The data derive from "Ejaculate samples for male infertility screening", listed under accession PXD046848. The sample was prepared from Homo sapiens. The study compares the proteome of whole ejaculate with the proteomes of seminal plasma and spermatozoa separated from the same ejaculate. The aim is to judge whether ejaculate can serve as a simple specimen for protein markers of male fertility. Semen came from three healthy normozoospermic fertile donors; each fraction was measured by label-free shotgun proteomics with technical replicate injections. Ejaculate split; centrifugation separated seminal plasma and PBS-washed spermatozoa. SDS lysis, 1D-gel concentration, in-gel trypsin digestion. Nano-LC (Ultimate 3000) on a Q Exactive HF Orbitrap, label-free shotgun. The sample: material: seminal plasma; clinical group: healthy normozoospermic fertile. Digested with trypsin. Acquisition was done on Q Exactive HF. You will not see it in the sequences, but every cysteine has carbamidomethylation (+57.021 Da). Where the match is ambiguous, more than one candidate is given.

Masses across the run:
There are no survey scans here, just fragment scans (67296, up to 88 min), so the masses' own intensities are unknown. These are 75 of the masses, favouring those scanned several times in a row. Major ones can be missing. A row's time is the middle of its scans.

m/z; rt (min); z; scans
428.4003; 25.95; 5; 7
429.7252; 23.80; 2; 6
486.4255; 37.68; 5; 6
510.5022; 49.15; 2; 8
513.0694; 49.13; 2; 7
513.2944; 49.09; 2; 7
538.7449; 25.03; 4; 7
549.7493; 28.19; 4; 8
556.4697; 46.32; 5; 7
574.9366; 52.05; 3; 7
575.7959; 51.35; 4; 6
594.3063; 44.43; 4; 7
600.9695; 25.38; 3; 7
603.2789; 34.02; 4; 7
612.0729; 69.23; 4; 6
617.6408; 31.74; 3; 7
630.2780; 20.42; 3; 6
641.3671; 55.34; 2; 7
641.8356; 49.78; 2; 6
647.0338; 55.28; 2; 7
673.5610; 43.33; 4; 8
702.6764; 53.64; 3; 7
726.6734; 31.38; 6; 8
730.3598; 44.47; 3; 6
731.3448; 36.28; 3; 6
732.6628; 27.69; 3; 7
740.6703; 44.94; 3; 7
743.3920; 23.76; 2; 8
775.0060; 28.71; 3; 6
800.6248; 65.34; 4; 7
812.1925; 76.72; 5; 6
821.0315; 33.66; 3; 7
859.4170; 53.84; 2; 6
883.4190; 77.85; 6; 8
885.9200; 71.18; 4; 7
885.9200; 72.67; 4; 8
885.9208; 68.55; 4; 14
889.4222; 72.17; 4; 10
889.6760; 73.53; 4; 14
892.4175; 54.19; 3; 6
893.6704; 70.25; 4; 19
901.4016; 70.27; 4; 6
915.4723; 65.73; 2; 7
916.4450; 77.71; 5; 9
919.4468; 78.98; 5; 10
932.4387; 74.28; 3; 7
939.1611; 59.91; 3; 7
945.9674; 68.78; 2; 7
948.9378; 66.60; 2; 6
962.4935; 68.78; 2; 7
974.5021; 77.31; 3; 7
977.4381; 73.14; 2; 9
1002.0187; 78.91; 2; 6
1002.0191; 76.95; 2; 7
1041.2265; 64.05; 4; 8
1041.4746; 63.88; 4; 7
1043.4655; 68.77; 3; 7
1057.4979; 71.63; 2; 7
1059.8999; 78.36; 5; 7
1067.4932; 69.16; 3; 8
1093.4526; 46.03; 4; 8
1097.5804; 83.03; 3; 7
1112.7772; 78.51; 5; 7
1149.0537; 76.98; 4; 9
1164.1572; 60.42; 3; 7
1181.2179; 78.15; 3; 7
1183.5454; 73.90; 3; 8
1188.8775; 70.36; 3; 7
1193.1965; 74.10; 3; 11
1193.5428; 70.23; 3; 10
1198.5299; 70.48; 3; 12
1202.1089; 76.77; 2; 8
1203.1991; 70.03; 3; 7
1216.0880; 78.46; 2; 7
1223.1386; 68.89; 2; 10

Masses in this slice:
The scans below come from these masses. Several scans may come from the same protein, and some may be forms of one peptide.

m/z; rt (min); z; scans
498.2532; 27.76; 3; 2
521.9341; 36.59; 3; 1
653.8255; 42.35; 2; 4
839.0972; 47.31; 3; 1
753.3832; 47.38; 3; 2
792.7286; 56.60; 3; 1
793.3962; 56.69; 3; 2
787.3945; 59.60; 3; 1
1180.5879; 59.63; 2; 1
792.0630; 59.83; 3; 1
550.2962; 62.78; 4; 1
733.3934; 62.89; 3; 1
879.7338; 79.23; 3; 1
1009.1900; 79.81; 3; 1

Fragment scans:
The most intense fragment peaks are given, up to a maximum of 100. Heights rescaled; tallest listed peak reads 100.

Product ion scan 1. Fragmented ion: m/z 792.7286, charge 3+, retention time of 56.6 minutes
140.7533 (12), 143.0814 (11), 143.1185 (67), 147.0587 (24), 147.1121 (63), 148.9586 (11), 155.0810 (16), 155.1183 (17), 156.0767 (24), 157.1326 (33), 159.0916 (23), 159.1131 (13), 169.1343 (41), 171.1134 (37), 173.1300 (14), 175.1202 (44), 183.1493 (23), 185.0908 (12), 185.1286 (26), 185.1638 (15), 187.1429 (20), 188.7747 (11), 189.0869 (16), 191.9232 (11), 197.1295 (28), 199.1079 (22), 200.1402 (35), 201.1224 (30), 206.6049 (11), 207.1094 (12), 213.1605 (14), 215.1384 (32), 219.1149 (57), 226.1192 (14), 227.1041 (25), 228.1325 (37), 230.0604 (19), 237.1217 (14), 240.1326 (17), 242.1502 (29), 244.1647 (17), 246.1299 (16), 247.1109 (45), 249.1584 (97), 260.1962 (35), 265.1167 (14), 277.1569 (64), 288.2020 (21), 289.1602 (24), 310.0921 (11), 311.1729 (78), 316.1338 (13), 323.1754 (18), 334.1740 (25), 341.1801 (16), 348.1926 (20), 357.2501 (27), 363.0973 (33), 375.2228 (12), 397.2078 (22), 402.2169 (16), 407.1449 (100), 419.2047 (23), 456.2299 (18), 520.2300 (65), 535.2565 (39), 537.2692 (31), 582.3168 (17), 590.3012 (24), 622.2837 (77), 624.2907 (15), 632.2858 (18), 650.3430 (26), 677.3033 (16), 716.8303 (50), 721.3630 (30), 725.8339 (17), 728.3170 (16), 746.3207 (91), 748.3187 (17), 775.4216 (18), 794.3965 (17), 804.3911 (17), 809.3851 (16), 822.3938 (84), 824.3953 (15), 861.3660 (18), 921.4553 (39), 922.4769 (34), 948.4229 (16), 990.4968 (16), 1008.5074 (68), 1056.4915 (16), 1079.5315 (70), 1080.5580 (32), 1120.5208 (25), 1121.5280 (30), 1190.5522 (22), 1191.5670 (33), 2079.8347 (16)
Fragment ions: 147.1121 is y1 | 260.1962 is y2 | 375.2228 is y3 | 535.2565 is y4 | 622.2837 is y5 | 721.3630 is y6 | 822.3938 is y7 | 921.4553 is y8 | 1008.5074 is y9 | 1079.5315 is y10 | 247.1109 is b2 | 407.1449 is b3 | 520.2300 is b4 | 746.3207 is b6 | 1056.4915 is b9 | 804.3911 is y7-H2O | 990.4968 is y9-H2O | 1190.5522 is y11-NH3 | 456.2299 is b4-CH4SO | 728.3170 is b6-H2O | 219.1149 is a2 | 311.1729 is internal PVN | 363.0973 is internal SCD | 537.2692 is internal PEPVN
Possible peptides:
  M[+15.9949]VCLPEPVNLQASVTVSCDLK, very strong, 99%

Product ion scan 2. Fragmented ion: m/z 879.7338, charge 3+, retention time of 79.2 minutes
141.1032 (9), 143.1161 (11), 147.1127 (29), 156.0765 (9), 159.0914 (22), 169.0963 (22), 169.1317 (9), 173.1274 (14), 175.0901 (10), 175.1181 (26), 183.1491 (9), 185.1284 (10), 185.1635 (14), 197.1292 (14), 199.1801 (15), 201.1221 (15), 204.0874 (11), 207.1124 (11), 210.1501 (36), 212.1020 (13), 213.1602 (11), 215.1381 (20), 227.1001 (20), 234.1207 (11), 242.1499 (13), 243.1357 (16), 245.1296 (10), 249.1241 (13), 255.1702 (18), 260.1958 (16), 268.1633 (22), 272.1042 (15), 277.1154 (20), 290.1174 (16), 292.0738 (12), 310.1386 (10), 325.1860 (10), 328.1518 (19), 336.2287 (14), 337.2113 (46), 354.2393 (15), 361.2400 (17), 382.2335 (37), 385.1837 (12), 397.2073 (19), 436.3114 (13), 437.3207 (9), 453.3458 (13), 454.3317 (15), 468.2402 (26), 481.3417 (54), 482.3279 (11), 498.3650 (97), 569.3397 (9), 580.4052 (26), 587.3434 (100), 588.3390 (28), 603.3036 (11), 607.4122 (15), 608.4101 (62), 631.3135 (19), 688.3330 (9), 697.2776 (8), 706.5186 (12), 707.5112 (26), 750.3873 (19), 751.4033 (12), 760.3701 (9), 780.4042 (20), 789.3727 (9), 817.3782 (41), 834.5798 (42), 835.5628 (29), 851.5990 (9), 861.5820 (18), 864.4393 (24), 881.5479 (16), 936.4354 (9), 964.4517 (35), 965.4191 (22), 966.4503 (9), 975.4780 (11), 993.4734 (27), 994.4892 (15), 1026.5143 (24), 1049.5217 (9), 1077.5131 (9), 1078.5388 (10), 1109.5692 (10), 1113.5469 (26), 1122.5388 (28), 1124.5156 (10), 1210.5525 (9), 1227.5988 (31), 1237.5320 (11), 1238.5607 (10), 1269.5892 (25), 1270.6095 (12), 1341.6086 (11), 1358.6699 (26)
Fragment ions: 147.1127 is y1 | 260.1958 is y2 | 361.2400 is y3 | 587.3434 is y5 | 864.4393 is y7 | 993.4734 is y8 | 1122.5388 is y9 | 1269.5892 is y10 | 169.0963 is b2 | 268.1633 is b3 | 397.2073 is b4 | 468.2402 is b5 | 631.3135 is b6 | 688.3330 is b7 | 817.3782 is b8 | 964.4517 is b9 | 1077.5131 is b10 | 1237.5320 is b11 | 569.3397 is y5-H2O | 975.4780 is y8-H2O | 966.4503 is y15-H2O^2 | 141.1032 is a2 | 789.3727 is a8 | 936.4354 is a9 | 1049.5217 is a10 | 310.1386 is internal PET-H2O | 328.1518 is internal PET
Possible peptides:
  PAVEAYGEFLCMFEENYPETLK, very strong, 99%

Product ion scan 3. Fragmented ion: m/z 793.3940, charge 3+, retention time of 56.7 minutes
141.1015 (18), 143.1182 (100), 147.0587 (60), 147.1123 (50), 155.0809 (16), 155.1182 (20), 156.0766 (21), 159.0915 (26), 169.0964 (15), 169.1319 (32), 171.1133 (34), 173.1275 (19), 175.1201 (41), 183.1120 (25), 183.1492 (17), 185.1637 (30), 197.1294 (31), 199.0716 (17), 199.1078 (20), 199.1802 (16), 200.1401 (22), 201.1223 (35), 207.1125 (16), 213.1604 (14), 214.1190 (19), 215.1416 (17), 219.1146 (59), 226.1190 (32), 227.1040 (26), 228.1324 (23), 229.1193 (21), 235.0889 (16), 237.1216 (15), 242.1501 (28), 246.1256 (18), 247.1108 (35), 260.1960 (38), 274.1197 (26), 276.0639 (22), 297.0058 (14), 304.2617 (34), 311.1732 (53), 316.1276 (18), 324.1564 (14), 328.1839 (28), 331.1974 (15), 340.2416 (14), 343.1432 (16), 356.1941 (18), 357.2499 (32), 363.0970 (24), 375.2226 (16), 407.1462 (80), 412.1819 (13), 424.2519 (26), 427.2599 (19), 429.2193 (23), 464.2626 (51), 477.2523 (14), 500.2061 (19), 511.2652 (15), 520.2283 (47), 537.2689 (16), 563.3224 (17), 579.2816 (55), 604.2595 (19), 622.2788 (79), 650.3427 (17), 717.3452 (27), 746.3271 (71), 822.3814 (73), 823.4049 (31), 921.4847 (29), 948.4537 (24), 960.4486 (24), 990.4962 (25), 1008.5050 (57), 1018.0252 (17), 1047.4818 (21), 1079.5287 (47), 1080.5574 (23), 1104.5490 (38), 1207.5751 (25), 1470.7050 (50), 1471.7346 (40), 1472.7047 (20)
Fragment ions: 147.1123 is y1 | 260.1960 is y2 | 375.2226 is y3 | 622.2788 is y5 | 921.4847 is y8 | 1008.5050 is y9 | 1079.5287 is y10 | 1207.5751 is y11 | 247.1108 is b2 | 407.1462 is b3 | 520.2283 is b4 | 746.3271 is b6 | 990.4962 is y9-H2O | 183.1120 is b2-CH4SO | 343.1432 is b3-CH4SO | 219.1146 is a2 | 311.1732 is internal PVN | 324.1564 is internal PEP | 356.1941 is internal NLQ | 363.0970 is internal SCD | 424.2519 is internal PVNL | 537.2689 is internal PEPVN
Possible peptides:
  M[+15.9949]VCLPEPVNLQASVTVSCDLK picked at isotope +2, strong, 95%

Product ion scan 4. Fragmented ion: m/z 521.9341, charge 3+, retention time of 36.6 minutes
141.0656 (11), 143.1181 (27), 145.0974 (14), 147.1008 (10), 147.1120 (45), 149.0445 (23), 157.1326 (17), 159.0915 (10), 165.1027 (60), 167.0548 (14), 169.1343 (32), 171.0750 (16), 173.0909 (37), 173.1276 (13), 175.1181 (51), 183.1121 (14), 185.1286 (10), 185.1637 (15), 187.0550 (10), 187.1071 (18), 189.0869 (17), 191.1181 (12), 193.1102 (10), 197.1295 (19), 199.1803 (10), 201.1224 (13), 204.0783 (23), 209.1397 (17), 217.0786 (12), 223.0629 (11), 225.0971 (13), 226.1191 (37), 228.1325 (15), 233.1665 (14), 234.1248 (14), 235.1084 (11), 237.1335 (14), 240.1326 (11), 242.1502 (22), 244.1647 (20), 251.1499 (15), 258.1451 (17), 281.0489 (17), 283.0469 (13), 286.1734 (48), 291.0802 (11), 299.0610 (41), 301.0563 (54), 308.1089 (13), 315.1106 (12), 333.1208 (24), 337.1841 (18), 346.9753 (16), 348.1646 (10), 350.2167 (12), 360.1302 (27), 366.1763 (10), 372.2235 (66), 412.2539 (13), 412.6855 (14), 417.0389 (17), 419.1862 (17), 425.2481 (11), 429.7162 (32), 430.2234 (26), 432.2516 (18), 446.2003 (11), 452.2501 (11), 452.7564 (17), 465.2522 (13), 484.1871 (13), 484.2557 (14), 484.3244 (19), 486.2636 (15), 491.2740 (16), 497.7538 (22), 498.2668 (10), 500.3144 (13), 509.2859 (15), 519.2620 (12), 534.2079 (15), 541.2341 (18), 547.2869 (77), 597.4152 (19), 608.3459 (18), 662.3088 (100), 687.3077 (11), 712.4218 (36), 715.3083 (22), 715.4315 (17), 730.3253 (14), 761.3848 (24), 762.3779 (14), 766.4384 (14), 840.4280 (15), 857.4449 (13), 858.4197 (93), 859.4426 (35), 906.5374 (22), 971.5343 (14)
Fragment ions: 147.1120 is y1 | 432.2516 is y3 | 547.2869 is y4 | 662.3088 is y5 | 761.3848 is y6 | 858.4197 is y7 | 429.7162 is y7^2 | 971.5343 is y8 | 486.2636 is y8^2 | 308.1089 is b2 | 258.1451 is y2-H2O | 840.4280 is y7-H2O | 315.1106 is internal CTA-H2O | 333.1208 is internal CTA
Possible peptides:
  FCTALLPVN[+0.9840]DREK, very strong, 99%

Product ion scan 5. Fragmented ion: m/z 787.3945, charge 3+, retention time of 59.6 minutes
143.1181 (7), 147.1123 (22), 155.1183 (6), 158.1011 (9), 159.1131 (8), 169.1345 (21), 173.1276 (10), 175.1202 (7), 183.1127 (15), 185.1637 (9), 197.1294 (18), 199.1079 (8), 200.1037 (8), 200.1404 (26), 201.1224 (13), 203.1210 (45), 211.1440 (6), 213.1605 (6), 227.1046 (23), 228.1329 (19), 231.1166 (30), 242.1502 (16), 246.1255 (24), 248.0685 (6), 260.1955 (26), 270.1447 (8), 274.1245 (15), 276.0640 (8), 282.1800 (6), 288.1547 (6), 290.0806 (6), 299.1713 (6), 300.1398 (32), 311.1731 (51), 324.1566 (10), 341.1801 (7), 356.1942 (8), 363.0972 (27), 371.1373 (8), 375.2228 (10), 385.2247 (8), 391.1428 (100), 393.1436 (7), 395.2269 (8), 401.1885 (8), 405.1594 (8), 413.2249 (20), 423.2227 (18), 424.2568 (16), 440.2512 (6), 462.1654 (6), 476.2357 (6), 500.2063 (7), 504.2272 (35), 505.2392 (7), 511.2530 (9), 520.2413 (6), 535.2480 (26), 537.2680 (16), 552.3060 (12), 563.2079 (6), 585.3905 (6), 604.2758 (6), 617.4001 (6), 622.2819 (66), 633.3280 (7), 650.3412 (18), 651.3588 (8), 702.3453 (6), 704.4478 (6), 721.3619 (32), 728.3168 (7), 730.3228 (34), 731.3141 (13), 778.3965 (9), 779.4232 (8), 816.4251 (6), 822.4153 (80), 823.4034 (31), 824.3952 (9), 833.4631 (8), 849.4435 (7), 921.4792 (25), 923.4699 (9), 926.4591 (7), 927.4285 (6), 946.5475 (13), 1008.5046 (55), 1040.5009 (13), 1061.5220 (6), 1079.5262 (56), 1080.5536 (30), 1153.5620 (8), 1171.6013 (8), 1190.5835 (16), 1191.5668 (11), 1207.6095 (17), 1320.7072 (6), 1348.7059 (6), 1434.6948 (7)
Relative to scan 1, the neutral mass is about 16.00 Da lighter. The peaks in common include scan 1's y1, y2, y3, y4, y5, y6, y9 and y10. Moved by the same mass: scan 1's b3 to 391.1428, b4 to 504.2272, b6 to 730.3228, b9 to 1040.5009.
Fragment ions: 147.1123 is y1 | 260.1955 is y2 | 375.2228 is y3 | 535.2480 is y4 | 622.2819 is y5 | 721.3619 is y6 | 822.4153 is y7 | 921.4792 is y8 | 1008.5046 is y9 | 1079.5262 is y10 | 1207.6095 is y11 | 1320.7072 is y12 | 231.1166 is b2 | 391.1428 is b3 | 504.2272 is b4 | 730.3228 is b6 | 926.4591 is b8 | 1040.5009 is b9 | 1153.5620 is b10 | 604.2758 is y5-H2O | 1061.5220 is y10-H2O | 1190.5835 is y11-NH3 | 203.1210 is a2 | 476.2357 is a4 | 169.1345 is internal PV-CO | 173.1276 is internal VT-CO | 183.1127 is internal VT-H2O | 197.1294 is internal PV | 200.1037 is internal QA | 200.1404 is internal NL-CO | 201.1224 is internal VT | 211.1440 is internal LP | 228.1329 is internal NL | 242.1502 is internal LQ | 248.0685 is internal SC | 270.1447 is internal SVT-H2O | 276.0640 is internal CD | 288.1547 is internal SVT | 311.1731 is internal PVN | 324.1566 is internal PEP | 356.1942 is internal NLQ | 363.0972 is internal SCD | 423.2227 is internal PEPV | 424.2568 is internal PVNL | 462.1654 is internal VSCD | 537.2680 is internal PEPVN
Possible peptides:
  MVCLPEPVNLQASVTVSCDLK, very strong, 99%

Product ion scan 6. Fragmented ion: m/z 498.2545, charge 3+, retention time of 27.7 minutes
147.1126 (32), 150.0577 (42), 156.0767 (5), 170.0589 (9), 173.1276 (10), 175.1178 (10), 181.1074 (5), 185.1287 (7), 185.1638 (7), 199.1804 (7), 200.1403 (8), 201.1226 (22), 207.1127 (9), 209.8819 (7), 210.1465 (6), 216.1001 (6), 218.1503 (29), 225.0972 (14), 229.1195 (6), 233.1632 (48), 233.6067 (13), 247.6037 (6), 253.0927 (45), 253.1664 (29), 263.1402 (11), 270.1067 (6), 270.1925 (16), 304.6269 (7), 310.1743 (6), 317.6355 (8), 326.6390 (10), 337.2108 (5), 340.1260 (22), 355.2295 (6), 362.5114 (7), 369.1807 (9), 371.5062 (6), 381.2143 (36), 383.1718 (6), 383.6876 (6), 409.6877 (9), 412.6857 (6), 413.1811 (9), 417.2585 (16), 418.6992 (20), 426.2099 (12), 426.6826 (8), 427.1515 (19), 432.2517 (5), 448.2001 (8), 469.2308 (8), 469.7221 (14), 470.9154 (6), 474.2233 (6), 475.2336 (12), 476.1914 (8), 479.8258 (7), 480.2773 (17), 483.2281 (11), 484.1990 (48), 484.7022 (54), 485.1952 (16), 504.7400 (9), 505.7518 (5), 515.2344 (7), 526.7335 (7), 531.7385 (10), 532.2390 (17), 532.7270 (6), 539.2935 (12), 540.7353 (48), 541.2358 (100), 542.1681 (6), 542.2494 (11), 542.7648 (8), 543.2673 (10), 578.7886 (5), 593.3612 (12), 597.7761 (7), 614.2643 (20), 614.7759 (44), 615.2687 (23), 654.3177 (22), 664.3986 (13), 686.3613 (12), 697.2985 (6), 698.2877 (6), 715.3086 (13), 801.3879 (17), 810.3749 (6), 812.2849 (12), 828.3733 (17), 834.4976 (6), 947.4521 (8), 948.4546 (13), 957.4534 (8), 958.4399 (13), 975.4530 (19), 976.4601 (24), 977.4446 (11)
Fragment ions: 147.1126 is y1 | 218.1503 is y2 | 381.2143 is y3 | 480.2773 is y4 | 593.3612 is y5 | 664.3986 is y6 | 834.4976 is y8 | 201.1226 is y2-NH3
Possible peptides:
  M[+15.9949]GDTHTGLALVYAK, strong, 90%

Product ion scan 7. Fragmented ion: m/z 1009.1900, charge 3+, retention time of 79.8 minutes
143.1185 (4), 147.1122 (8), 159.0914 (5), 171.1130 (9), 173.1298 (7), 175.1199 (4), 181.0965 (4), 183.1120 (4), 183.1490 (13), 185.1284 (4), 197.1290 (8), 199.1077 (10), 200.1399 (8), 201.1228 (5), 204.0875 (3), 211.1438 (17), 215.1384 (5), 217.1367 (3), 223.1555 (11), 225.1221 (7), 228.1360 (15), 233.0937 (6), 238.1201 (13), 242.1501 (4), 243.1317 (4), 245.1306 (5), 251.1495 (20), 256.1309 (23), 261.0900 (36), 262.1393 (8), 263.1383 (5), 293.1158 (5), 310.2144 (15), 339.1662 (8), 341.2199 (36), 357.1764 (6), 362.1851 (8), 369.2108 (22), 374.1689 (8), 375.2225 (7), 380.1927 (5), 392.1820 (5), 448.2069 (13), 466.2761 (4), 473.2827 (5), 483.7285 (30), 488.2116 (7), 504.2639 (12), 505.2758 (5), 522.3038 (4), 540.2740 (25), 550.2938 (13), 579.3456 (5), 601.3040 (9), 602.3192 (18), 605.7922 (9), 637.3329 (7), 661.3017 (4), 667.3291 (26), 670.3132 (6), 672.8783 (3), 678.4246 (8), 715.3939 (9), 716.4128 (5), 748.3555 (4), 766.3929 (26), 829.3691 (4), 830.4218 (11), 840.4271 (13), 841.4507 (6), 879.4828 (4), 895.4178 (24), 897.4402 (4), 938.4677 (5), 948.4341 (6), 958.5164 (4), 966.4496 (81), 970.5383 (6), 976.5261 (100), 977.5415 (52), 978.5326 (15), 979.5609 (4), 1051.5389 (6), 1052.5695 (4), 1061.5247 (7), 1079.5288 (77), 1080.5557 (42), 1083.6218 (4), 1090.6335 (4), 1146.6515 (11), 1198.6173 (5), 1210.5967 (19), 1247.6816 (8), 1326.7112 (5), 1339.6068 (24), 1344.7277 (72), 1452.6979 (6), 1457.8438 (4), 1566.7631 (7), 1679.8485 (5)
Fragment ions: 147.1122 is y1 | 262.1393 is y2 | 375.2225 is y3 | 504.2639 is y4 | 667.3291 is y5 | 766.3929 is y6 | 879.4828 is y7 | 976.5261 is y8 | 1146.6515 is y10 | 1247.6816 is y11 | 1344.7277 is y12 | 672.8783 is y12^2 | 1457.8438 is y13 | 958.5164 is y8-H2O | 1326.7112 is y12-H2O | 339.1662 is internal ELN-H2O | 341.2199 is internal LNL | 357.1764 is internal ELN | 369.2108 is internal LPTG | 374.1689 is internal VYE-H2O | 392.1820 is internal VYE | 579.3456 is internal PTGIPI | 602.3192 is internal PIVYE
Possible peptides:
  HVEGLSEEAIM[+15.9949]ELNLPTGIPIVYELDK, strong, 90%

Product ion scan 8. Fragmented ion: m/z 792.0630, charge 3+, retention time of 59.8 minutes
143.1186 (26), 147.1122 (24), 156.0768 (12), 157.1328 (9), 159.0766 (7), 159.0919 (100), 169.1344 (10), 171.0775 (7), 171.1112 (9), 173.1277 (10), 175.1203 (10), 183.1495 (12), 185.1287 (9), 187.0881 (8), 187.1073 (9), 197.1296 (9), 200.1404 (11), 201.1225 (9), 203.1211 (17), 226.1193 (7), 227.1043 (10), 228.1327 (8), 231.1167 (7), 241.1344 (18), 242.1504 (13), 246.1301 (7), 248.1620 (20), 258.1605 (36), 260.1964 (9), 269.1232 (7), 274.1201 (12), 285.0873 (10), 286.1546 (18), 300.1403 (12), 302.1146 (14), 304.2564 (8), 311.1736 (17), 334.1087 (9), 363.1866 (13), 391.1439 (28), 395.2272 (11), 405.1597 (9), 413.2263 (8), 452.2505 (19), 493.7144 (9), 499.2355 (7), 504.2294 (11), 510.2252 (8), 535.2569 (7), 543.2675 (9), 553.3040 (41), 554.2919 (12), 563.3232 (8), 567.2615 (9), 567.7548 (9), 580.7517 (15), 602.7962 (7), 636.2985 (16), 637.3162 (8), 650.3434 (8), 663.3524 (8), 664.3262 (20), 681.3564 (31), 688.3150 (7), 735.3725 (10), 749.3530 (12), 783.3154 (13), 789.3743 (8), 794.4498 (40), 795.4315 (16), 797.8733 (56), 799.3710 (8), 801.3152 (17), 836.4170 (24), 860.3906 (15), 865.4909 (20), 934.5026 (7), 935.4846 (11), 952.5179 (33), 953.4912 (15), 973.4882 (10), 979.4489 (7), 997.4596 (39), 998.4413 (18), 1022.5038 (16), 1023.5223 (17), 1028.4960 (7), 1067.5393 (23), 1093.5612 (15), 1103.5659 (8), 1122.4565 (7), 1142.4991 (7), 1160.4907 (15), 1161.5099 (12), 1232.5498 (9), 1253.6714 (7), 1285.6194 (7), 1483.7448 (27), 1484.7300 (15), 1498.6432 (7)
Fragment ions: no ion series assigned
Possible peptides: no reliable match

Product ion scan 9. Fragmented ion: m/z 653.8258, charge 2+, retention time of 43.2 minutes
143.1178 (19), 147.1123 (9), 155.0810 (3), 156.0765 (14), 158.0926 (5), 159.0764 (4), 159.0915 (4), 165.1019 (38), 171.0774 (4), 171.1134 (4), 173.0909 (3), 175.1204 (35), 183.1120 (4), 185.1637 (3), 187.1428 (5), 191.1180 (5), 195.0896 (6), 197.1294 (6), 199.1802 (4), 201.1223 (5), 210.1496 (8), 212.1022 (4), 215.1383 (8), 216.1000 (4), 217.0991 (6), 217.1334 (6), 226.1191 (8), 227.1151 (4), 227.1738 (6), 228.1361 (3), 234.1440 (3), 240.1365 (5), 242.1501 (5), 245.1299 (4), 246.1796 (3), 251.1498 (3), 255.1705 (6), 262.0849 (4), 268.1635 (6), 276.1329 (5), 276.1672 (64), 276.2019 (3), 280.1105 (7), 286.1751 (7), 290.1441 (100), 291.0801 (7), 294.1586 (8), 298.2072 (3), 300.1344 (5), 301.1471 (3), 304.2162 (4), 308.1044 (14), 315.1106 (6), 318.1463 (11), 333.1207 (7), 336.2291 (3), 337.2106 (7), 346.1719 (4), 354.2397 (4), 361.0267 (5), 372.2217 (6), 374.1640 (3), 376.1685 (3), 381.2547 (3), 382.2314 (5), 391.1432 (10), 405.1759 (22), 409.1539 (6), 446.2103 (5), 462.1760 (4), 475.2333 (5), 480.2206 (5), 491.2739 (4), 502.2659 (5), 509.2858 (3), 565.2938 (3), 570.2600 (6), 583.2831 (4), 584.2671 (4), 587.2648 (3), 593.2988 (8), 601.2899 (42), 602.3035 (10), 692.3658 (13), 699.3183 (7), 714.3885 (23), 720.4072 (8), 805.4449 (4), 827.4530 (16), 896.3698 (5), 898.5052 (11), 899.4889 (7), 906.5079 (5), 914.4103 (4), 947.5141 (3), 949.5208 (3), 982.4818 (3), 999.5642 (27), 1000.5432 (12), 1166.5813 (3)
Against scan 4, the neutral mass is about 257.14 Da lighter. The peaks in common include scan 4's b2. Moved by the same mass, divided by the ion's charge: scan 4's y4 to 290.1441 (y2 here), y5 to 405.1759 (y3 here), y7 to 601.2899 (y5 here), y7^2 to 301.1471 (y5^2 here), y8 to 714.3885 (y6 here).
Fragment ions: 175.1204 is y1 | 290.1441 is y2 | 405.1759 is y3 | 601.2899 is y5 | 301.1471 is y5^2 | 714.3885 is y6 | 827.4530 is y7 | 898.5052 is y8 | 999.5642 is y9 | 308.1044 is b2 | 409.1539 is b3 | 158.0926 is y1-NH3 | 583.2831 is y5-H2O | 584.2671 is y5-NH3 | 491.2739 is y9-H2O^2 | 391.1432 is b3-H2O | 462.1760 is b4-H2O | 280.1105 is a2 | 268.1635 is internal TAL-H2O | 286.1751 is internal TAL | 315.1106 is internal CTA-H2O | 333.1207 is internal CTA | 446.2103 is internal CTAL
Possible peptides:
  FCTALLPVN[+0.9840]DR, very strong, 99%

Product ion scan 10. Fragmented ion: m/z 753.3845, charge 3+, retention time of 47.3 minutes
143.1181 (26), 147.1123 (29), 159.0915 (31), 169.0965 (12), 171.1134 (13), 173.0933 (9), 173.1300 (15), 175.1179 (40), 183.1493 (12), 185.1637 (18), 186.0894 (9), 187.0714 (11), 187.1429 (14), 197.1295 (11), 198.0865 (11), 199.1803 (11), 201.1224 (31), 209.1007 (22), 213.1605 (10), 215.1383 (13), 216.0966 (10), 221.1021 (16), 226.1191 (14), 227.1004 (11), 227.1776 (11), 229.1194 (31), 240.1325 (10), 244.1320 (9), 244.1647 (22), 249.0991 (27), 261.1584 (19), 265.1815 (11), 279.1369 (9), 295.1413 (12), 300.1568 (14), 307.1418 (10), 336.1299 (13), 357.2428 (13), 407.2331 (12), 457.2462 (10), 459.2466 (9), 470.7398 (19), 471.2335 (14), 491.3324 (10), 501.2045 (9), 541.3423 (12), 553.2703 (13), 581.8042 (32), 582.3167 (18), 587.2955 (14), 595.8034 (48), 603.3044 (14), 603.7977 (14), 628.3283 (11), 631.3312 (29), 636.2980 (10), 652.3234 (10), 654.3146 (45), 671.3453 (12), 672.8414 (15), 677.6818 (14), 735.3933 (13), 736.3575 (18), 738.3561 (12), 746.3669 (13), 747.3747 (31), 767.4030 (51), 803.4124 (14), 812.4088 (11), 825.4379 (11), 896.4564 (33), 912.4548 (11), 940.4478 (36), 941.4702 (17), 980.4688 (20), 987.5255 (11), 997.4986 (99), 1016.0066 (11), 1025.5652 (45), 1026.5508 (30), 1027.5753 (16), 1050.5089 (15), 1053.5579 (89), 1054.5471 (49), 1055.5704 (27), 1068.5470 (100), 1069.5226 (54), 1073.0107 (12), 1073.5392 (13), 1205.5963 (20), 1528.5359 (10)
Fragment ions: 175.1179 is y1 | 553.2703 is y5 | 654.3146 is y6 | 767.4030 is y7 | 896.4564 is y8 | 997.4986 is y9 | 1068.5470 is y10 | 1205.5963 is y11 | 603.3044 is y11^2 | 1073.0107 is y19^2 | 229.1194 is b2 | 300.1568 is b3 | 587.2955 is b5 | 812.4088 is b7 | 470.7398 is b8^2 | 1053.5579 is b9 | 595.8034 is b10^2 | 631.3312 is b11^2 | 746.3669 is b13^2 | 636.2980 is y6-H2O | 980.4688 is y9-NH3 | 1050.5089 is y10-H2O | 672.8414 is b12-H2O^2 | 201.1224 is a2 | 1025.5652 is a9 | 747.3747 is prec-H2O^3 | 173.0933 is internal AT | 187.0714 is internal DA | 187.1429 is internal IT-CO | 197.1295 is internal IT-H2O | 215.1383 is internal IT | 226.1191 is internal PQ
Possible peptides:
  LDAMRPQQLHATEITSSGFR, very strong, 99%

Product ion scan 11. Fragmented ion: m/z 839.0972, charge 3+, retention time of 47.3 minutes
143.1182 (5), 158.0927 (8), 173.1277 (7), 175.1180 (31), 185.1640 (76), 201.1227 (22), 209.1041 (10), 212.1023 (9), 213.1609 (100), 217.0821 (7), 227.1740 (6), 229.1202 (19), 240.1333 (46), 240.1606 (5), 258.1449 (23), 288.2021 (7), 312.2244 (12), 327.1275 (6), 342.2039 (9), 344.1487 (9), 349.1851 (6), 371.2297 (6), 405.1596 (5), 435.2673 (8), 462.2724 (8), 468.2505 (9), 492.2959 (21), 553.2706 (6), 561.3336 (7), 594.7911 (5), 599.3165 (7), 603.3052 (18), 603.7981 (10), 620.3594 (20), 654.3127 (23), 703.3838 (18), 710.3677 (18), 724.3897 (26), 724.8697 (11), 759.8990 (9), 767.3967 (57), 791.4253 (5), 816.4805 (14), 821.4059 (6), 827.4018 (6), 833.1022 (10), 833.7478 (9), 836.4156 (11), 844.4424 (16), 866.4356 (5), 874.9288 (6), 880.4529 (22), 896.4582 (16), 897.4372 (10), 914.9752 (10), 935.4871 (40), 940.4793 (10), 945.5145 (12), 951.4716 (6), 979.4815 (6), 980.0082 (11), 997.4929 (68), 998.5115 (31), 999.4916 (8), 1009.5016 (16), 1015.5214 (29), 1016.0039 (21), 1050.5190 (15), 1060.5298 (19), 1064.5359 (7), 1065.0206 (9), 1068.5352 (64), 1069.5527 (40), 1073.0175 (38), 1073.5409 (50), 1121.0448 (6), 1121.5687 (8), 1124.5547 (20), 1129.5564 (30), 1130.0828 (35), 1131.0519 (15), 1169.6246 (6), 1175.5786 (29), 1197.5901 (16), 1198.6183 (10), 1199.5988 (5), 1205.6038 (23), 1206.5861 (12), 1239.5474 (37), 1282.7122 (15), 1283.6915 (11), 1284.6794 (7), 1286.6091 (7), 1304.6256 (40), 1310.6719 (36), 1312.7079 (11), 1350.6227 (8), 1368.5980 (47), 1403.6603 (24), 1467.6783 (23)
Relative to scan 10, this peptide measures about 257.14 Da heavier. Recurring here: that scan's y6, y7, y8, y9, y10, y11, y11^2 and y19^2. Moved by the same mass, divided by the ion's charge: that scan's b5 to 844.4424 (b8 here), b7 to 1069.5527 (b10 here), b8^2 to 599.3165 (b11^2 here), b9 to 1310.6719 (b12 here), b10^2 to 724.3897 (b13^2 here).
Fragment ions: 175.1180 is y1 | 553.2706 is y5 | 654.3127 is y6 | 767.3967 is y7 | 896.4582 is y8 | 997.4929 is y9 | 1068.5352 is y10 | 1205.6038 is y11 | 603.3052 is y11^2 | 836.4156 is y15^2 | 980.0082 is y17^2 | 1015.5214 is y18^2 | 1073.0175 is y19^2 | 1129.5564 is y20^2 | 258.1449 is b3 | 371.2297 is b4 | 844.4424 is b8 | 1069.5527 is b10 | 1197.5901 is b11 | 599.3165 is b11^2 | 1310.6719 is b12 | 724.3897 is b13^2 | 759.8990 is b14^2 | 874.9288 is b16^2 | 158.0927 is y1-NH3 | 979.4815 is y9-H2O | 1050.5190 is y10-H2O | 594.7911 is y11-NH3^2 | 1064.5359 is y19-NH3^2 | 1121.0448 is y20-NH3^2 | 240.1333 is b3-H2O | 468.2505 is b5-H2O | 827.4018 is b8-NH3 | 866.4356 is b16-NH3^2 | 1060.5298 is b20-NH3^2 | 833.1022 is prec-H2O^3 | 173.1277 is internal SI-CO | 201.1227 is internal SI | 209.1041 is internal HA | 227.1740 is internal IL | 229.1202 is internal LD | 342.2039 is internal ILD
Possible peptides:
  GSILDAMRPQQLHATEITSSGFR, very strong, 99%

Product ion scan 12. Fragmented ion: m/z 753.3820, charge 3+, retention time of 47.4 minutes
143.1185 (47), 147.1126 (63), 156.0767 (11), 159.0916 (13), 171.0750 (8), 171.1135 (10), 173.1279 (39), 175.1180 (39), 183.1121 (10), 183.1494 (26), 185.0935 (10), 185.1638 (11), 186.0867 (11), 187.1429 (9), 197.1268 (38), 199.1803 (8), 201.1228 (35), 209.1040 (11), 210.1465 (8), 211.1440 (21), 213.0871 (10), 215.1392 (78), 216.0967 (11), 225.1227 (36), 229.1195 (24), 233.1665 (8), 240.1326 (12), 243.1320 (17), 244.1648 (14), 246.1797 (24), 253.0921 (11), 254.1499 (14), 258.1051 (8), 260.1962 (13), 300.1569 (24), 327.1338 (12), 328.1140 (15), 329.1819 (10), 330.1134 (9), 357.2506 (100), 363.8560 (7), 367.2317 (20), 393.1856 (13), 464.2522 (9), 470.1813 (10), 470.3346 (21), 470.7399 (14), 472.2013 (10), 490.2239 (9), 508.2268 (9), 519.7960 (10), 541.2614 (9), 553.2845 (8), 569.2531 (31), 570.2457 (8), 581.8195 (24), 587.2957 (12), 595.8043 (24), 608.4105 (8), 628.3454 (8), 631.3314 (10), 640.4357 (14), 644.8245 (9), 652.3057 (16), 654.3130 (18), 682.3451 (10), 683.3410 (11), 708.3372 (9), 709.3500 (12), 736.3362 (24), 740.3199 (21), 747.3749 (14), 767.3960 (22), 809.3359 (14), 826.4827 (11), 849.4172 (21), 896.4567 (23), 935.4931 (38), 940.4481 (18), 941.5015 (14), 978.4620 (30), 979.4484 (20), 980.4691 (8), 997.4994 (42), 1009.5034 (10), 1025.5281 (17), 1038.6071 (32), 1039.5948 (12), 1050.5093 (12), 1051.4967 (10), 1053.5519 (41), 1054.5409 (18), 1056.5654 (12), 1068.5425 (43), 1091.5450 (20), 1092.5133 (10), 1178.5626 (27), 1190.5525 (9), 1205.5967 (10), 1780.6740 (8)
The same precursor as scan 10 and at about the same time. Shared peaks include that scan's b11^2, y1, y6, y7, y8, y9, y10 and y11.
Fragment ions: 175.1180 is y1 | 654.3130 is y6 | 767.3960 is y7 | 896.4567 is y8 | 997.4994 is y9 | 1068.5425 is y10 | 1205.5967 is y11 | 229.1195 is b2 | 300.1569 is b3 | 587.2957 is b5 | 940.4481 is b8 | 470.7399 is b8^2 | 1053.5519 is b9 | 595.8043 is b10^2 | 631.3314 is b11^2 | 980.4691 is y9-NH3 | 1050.5093 is y10-H2O | 1051.4967 is y10-NH3 | 201.1228 is a2 | 747.3749 is prec-H2O^3
Possible peptides:
  LDAMRPQQLHATEITSSGFR, very strong, 99%

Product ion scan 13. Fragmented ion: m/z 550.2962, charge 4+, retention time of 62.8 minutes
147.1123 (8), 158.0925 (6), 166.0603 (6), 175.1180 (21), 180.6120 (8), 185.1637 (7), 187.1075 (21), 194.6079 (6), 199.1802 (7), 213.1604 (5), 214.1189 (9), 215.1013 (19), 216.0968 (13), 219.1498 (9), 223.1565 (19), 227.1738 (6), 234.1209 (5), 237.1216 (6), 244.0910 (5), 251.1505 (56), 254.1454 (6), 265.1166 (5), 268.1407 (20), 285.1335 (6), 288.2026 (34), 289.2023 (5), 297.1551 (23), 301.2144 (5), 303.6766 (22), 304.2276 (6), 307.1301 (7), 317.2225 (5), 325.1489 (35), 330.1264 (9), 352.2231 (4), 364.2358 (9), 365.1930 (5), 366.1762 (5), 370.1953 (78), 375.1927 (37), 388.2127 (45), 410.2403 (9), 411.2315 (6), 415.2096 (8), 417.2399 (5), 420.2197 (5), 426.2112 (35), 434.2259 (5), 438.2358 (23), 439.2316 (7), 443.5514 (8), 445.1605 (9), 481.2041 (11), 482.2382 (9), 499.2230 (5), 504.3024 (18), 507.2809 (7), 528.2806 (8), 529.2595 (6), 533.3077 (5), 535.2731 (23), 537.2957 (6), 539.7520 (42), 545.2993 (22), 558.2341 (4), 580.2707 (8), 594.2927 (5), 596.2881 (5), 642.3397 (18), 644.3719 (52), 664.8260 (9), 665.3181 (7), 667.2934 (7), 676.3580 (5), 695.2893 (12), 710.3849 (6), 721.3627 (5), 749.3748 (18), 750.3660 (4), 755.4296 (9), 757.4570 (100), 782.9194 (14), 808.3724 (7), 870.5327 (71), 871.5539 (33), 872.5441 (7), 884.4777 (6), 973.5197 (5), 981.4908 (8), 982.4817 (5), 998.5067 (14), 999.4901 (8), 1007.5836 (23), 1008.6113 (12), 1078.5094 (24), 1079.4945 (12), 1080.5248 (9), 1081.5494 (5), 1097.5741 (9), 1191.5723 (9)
Fragment ions: 175.1180 is y1 | 288.2026 is y2 | 417.2399 is y3 | 545.2993 is y4 | 644.3719 is y5 | 757.4570 is y6 | 870.5327 is y7 | 1007.5836 is y8 | 504.3024 is y8^2 | 782.9194 is y13^2 | 251.1505 is b2 | 388.2127 is b3 | 194.6079 is b3^2 | 535.2731 is b4 | 268.1407 is b4^2 | 749.3748 is b6 | 375.1927 is b6^2 | 482.2382 is b8^2 | 1078.5094 is b9 | 539.7520 is b9^2 | 1191.5723 is b10 | 596.2881 is b10^2 | 664.8260 is b11^2 | 443.5514 is b11^3 | 721.3627 is b12^2 | 158.0925 is y1-NH3 | 528.2806 is y4-NH3 | 370.1953 is b3-H2O | 223.1565 is a2 | 507.2809 is a4 | 185.1637 is internal IV-CO | 187.1075 is internal VD-CO | 199.1802 is internal II-CO | 213.1604 is internal IV | 215.1013 is internal VD | 227.1738 is internal II | 285.1335 is internal HF | 330.1264 is internal DVD | 364.2358 is internal LHI | 366.1762 is internal DLH | 481.2041 is internal DDLH
Possible peptides:
  HLHFVDVDDLHIIVQELR, very strong, 99%

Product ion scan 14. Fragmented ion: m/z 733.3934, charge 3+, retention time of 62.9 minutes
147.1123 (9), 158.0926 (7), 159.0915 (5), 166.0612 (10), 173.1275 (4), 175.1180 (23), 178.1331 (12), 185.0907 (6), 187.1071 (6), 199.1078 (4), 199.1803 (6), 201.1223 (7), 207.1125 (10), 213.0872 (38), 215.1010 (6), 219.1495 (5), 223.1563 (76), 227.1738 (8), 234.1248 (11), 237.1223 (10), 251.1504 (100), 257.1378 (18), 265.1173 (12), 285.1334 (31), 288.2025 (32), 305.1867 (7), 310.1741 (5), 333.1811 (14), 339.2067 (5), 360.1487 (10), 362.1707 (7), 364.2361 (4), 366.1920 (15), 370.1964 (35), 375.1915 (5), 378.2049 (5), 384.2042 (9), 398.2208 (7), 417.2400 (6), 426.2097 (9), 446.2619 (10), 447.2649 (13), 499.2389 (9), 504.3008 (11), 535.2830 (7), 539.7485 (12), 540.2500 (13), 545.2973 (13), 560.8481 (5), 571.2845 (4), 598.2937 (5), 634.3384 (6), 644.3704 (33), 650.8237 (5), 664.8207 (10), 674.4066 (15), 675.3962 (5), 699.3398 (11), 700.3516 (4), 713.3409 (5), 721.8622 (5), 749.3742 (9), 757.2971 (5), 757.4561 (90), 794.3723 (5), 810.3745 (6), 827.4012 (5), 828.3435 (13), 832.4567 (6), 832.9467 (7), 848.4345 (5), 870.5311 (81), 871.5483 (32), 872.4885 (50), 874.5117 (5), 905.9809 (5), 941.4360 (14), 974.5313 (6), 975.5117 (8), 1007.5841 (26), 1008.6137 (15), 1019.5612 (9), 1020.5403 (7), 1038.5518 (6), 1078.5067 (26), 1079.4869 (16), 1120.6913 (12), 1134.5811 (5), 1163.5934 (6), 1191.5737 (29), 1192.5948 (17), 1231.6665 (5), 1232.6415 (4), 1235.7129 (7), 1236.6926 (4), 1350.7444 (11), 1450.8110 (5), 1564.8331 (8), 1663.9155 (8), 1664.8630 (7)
Same neutral mass as scan 13, at another charge and at about the same time. The peaks in common include scan 13's y2, y3, y4, y5, y6, y7, y8 and y8^2.
Fragment ions: 175.1180 is y1 | 288.2025 is y2 | 417.2400 is y3 | 545.2973 is y4 | 644.3704 is y5 | 757.4561 is y6 | 870.5311 is y7 | 1007.5841 is y8 | 504.3008 is y8^2 | 1120.6913 is y9 | 560.8481 is y9^2 | 1235.7129 is y10 | 1350.7444 is y11 | 1564.8331 is y13 | 1663.9155 is y14 | 832.4567 is y14^2 | 905.9809 is y15^2 | 974.5313 is y16^2 | 251.1504 is b2 | 535.2830 is b4 | 634.3384 is b5 | 749.3742 is b6 | 375.1915 is b6^2 | 848.4345 is b7 | 1078.5067 is b9 | 539.7485 is b9^2 | 1191.5737 is b10 | 664.8207 is b11^2 | 158.0926 is y1-NH3 | 370.1964 is b3-H2O | 366.1920 is b6-H2O^2 | 223.1563 is a2 | 187.1071 is internal VD-CO | 199.1803 is internal II-CO | 215.1010 is internal VD | 227.1738 is internal II | 257.1378 is internal HF-CO | 285.1334 is internal HF | 362.1707 is internal FVD | 364.2361 is internal LHI | 384.2042 is internal HFV | 398.2208 is internal LHF | 540.2500 is b9^2 M+1
Possible peptides:
  HLHFVDVDDLHIIVQELR, very strong, 99%

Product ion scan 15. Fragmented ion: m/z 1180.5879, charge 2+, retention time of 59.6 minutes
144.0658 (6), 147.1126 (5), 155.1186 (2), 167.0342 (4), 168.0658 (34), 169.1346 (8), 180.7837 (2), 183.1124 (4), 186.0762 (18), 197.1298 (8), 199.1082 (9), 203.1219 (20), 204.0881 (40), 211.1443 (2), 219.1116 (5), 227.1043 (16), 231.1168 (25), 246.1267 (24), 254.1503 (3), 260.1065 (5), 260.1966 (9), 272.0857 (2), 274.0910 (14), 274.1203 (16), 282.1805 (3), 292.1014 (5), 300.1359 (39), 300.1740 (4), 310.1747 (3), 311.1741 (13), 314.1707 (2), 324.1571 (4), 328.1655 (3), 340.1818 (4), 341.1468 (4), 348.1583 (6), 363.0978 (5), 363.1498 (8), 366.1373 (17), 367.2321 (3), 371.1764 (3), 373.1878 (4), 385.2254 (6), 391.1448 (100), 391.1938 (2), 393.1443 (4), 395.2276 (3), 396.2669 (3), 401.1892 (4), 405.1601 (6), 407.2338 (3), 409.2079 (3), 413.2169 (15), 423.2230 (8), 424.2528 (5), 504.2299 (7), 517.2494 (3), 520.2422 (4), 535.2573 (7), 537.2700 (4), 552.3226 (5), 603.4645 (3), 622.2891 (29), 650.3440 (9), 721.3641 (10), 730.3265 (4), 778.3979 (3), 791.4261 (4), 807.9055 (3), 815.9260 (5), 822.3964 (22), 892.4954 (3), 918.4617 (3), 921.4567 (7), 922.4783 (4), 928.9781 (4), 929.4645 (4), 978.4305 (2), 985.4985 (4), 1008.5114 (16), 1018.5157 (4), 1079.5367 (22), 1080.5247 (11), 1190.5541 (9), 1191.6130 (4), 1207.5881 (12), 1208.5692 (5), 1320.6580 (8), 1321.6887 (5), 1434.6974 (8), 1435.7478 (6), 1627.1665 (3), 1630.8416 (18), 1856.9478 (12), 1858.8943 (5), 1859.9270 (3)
Same neutral mass as scan 5, in a different charge state and at about the same time. The peaks in common include that scan's y2, y4, y5, y6, y7, y9, y10 and y11.
Fragment ions: 147.1126 is y1 | 260.1966 is y2 | 535.2573 is y4 | 622.2891 is y5 | 721.3641 is y6 | 822.3964 is y7 | 921.4567 is y8 | 1008.5114 is y9 | 1079.5367 is y10 | 1207.5881 is y11 | 1320.6580 is y12 | 1434.6974 is y13 | 1630.8416 is y15 | 815.9260 is y15^2 | 1856.9478 is y17 | 928.9781 is y17^2 | 985.4985 is y18^2 | 231.1168 is b2 | 391.1448 is b3 | 504.2299 is b4 | 730.3265 is b6 | 517.2494 is y4-H2O | 1190.5541 is y11-NH3 | 203.1219 is a2 | 363.1498 is a3 | 169.1346 is internal PV-CO | 197.1298 is internal PV | 199.1082 is internal PE-CO | 211.1443 is internal LP | 227.1043 is internal PE | 246.1267 is internal CL-CO | 260.1065 is internal VC | 274.1203 is internal CL | 324.1571 is internal PEP | 363.0978 is internal SCD | 371.1764 is internal CLP | 373.1878 is internal VCL | 423.2230 is internal PEPV | 424.2528 is internal PVNL | 537.2700 is internal PEPVN
Possible peptides:
  MVCLPEPVNLQASVTVSCDLK, very strong, 99%

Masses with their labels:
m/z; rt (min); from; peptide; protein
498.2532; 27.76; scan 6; M[+15.9949]GDTHTGLALVYAK; VWA1
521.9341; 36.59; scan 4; FCTALLPVN[+0.9840]DREK; PLA1A
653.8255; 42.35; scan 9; FCTALLPVN[+0.9840]DR; PLA1A
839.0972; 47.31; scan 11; GSILDAMRPQQLHATEITSSGFR; VWA1
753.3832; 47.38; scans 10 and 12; LDAMRPQQLHATEITSSGFR; VWA1
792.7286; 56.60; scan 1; M[+15.9949]VCLPEPVNLQASVTVSCDLK; PLA1A
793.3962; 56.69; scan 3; M[+15.9949]VCLPEPVNLQASVTVSCDLK picked at isotope +2; PLA1A
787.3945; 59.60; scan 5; MVCLPEPVNLQASVTVSCDLK; PLA1A
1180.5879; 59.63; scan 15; MVCLPEPVNLQASVTVSCDLK; PLA1A
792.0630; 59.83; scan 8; unassigned; -
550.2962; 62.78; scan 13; HLHFVDVDDLHIIVQELR; VWA1
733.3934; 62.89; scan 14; HLHFVDVDDLHIIVQELR; VWA1
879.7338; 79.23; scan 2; PAVEAYGEFLCMFEENYPETLK; SEC14L2
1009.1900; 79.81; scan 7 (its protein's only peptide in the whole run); HVEGLSEEAIM[+15.9949]ELNLPTGIPIVYELDK; PGAM4 (rests on one peptide)

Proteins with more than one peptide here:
- Scans 1, 3, 4, 5, 9 and 15: 3 peptides of Phospholipase A1 member A (PLA1A, Q53H76). These scans cover residues 419-452 of its 456 residues.
- Scans 6, 10, 11, 12, 13 and 14: 4 peptides of von Willebrand factor A domain-containing protein 1 (VWA1, Q6PCB0). These scans cover residues 108-121 and 189-229 of its 445 residues.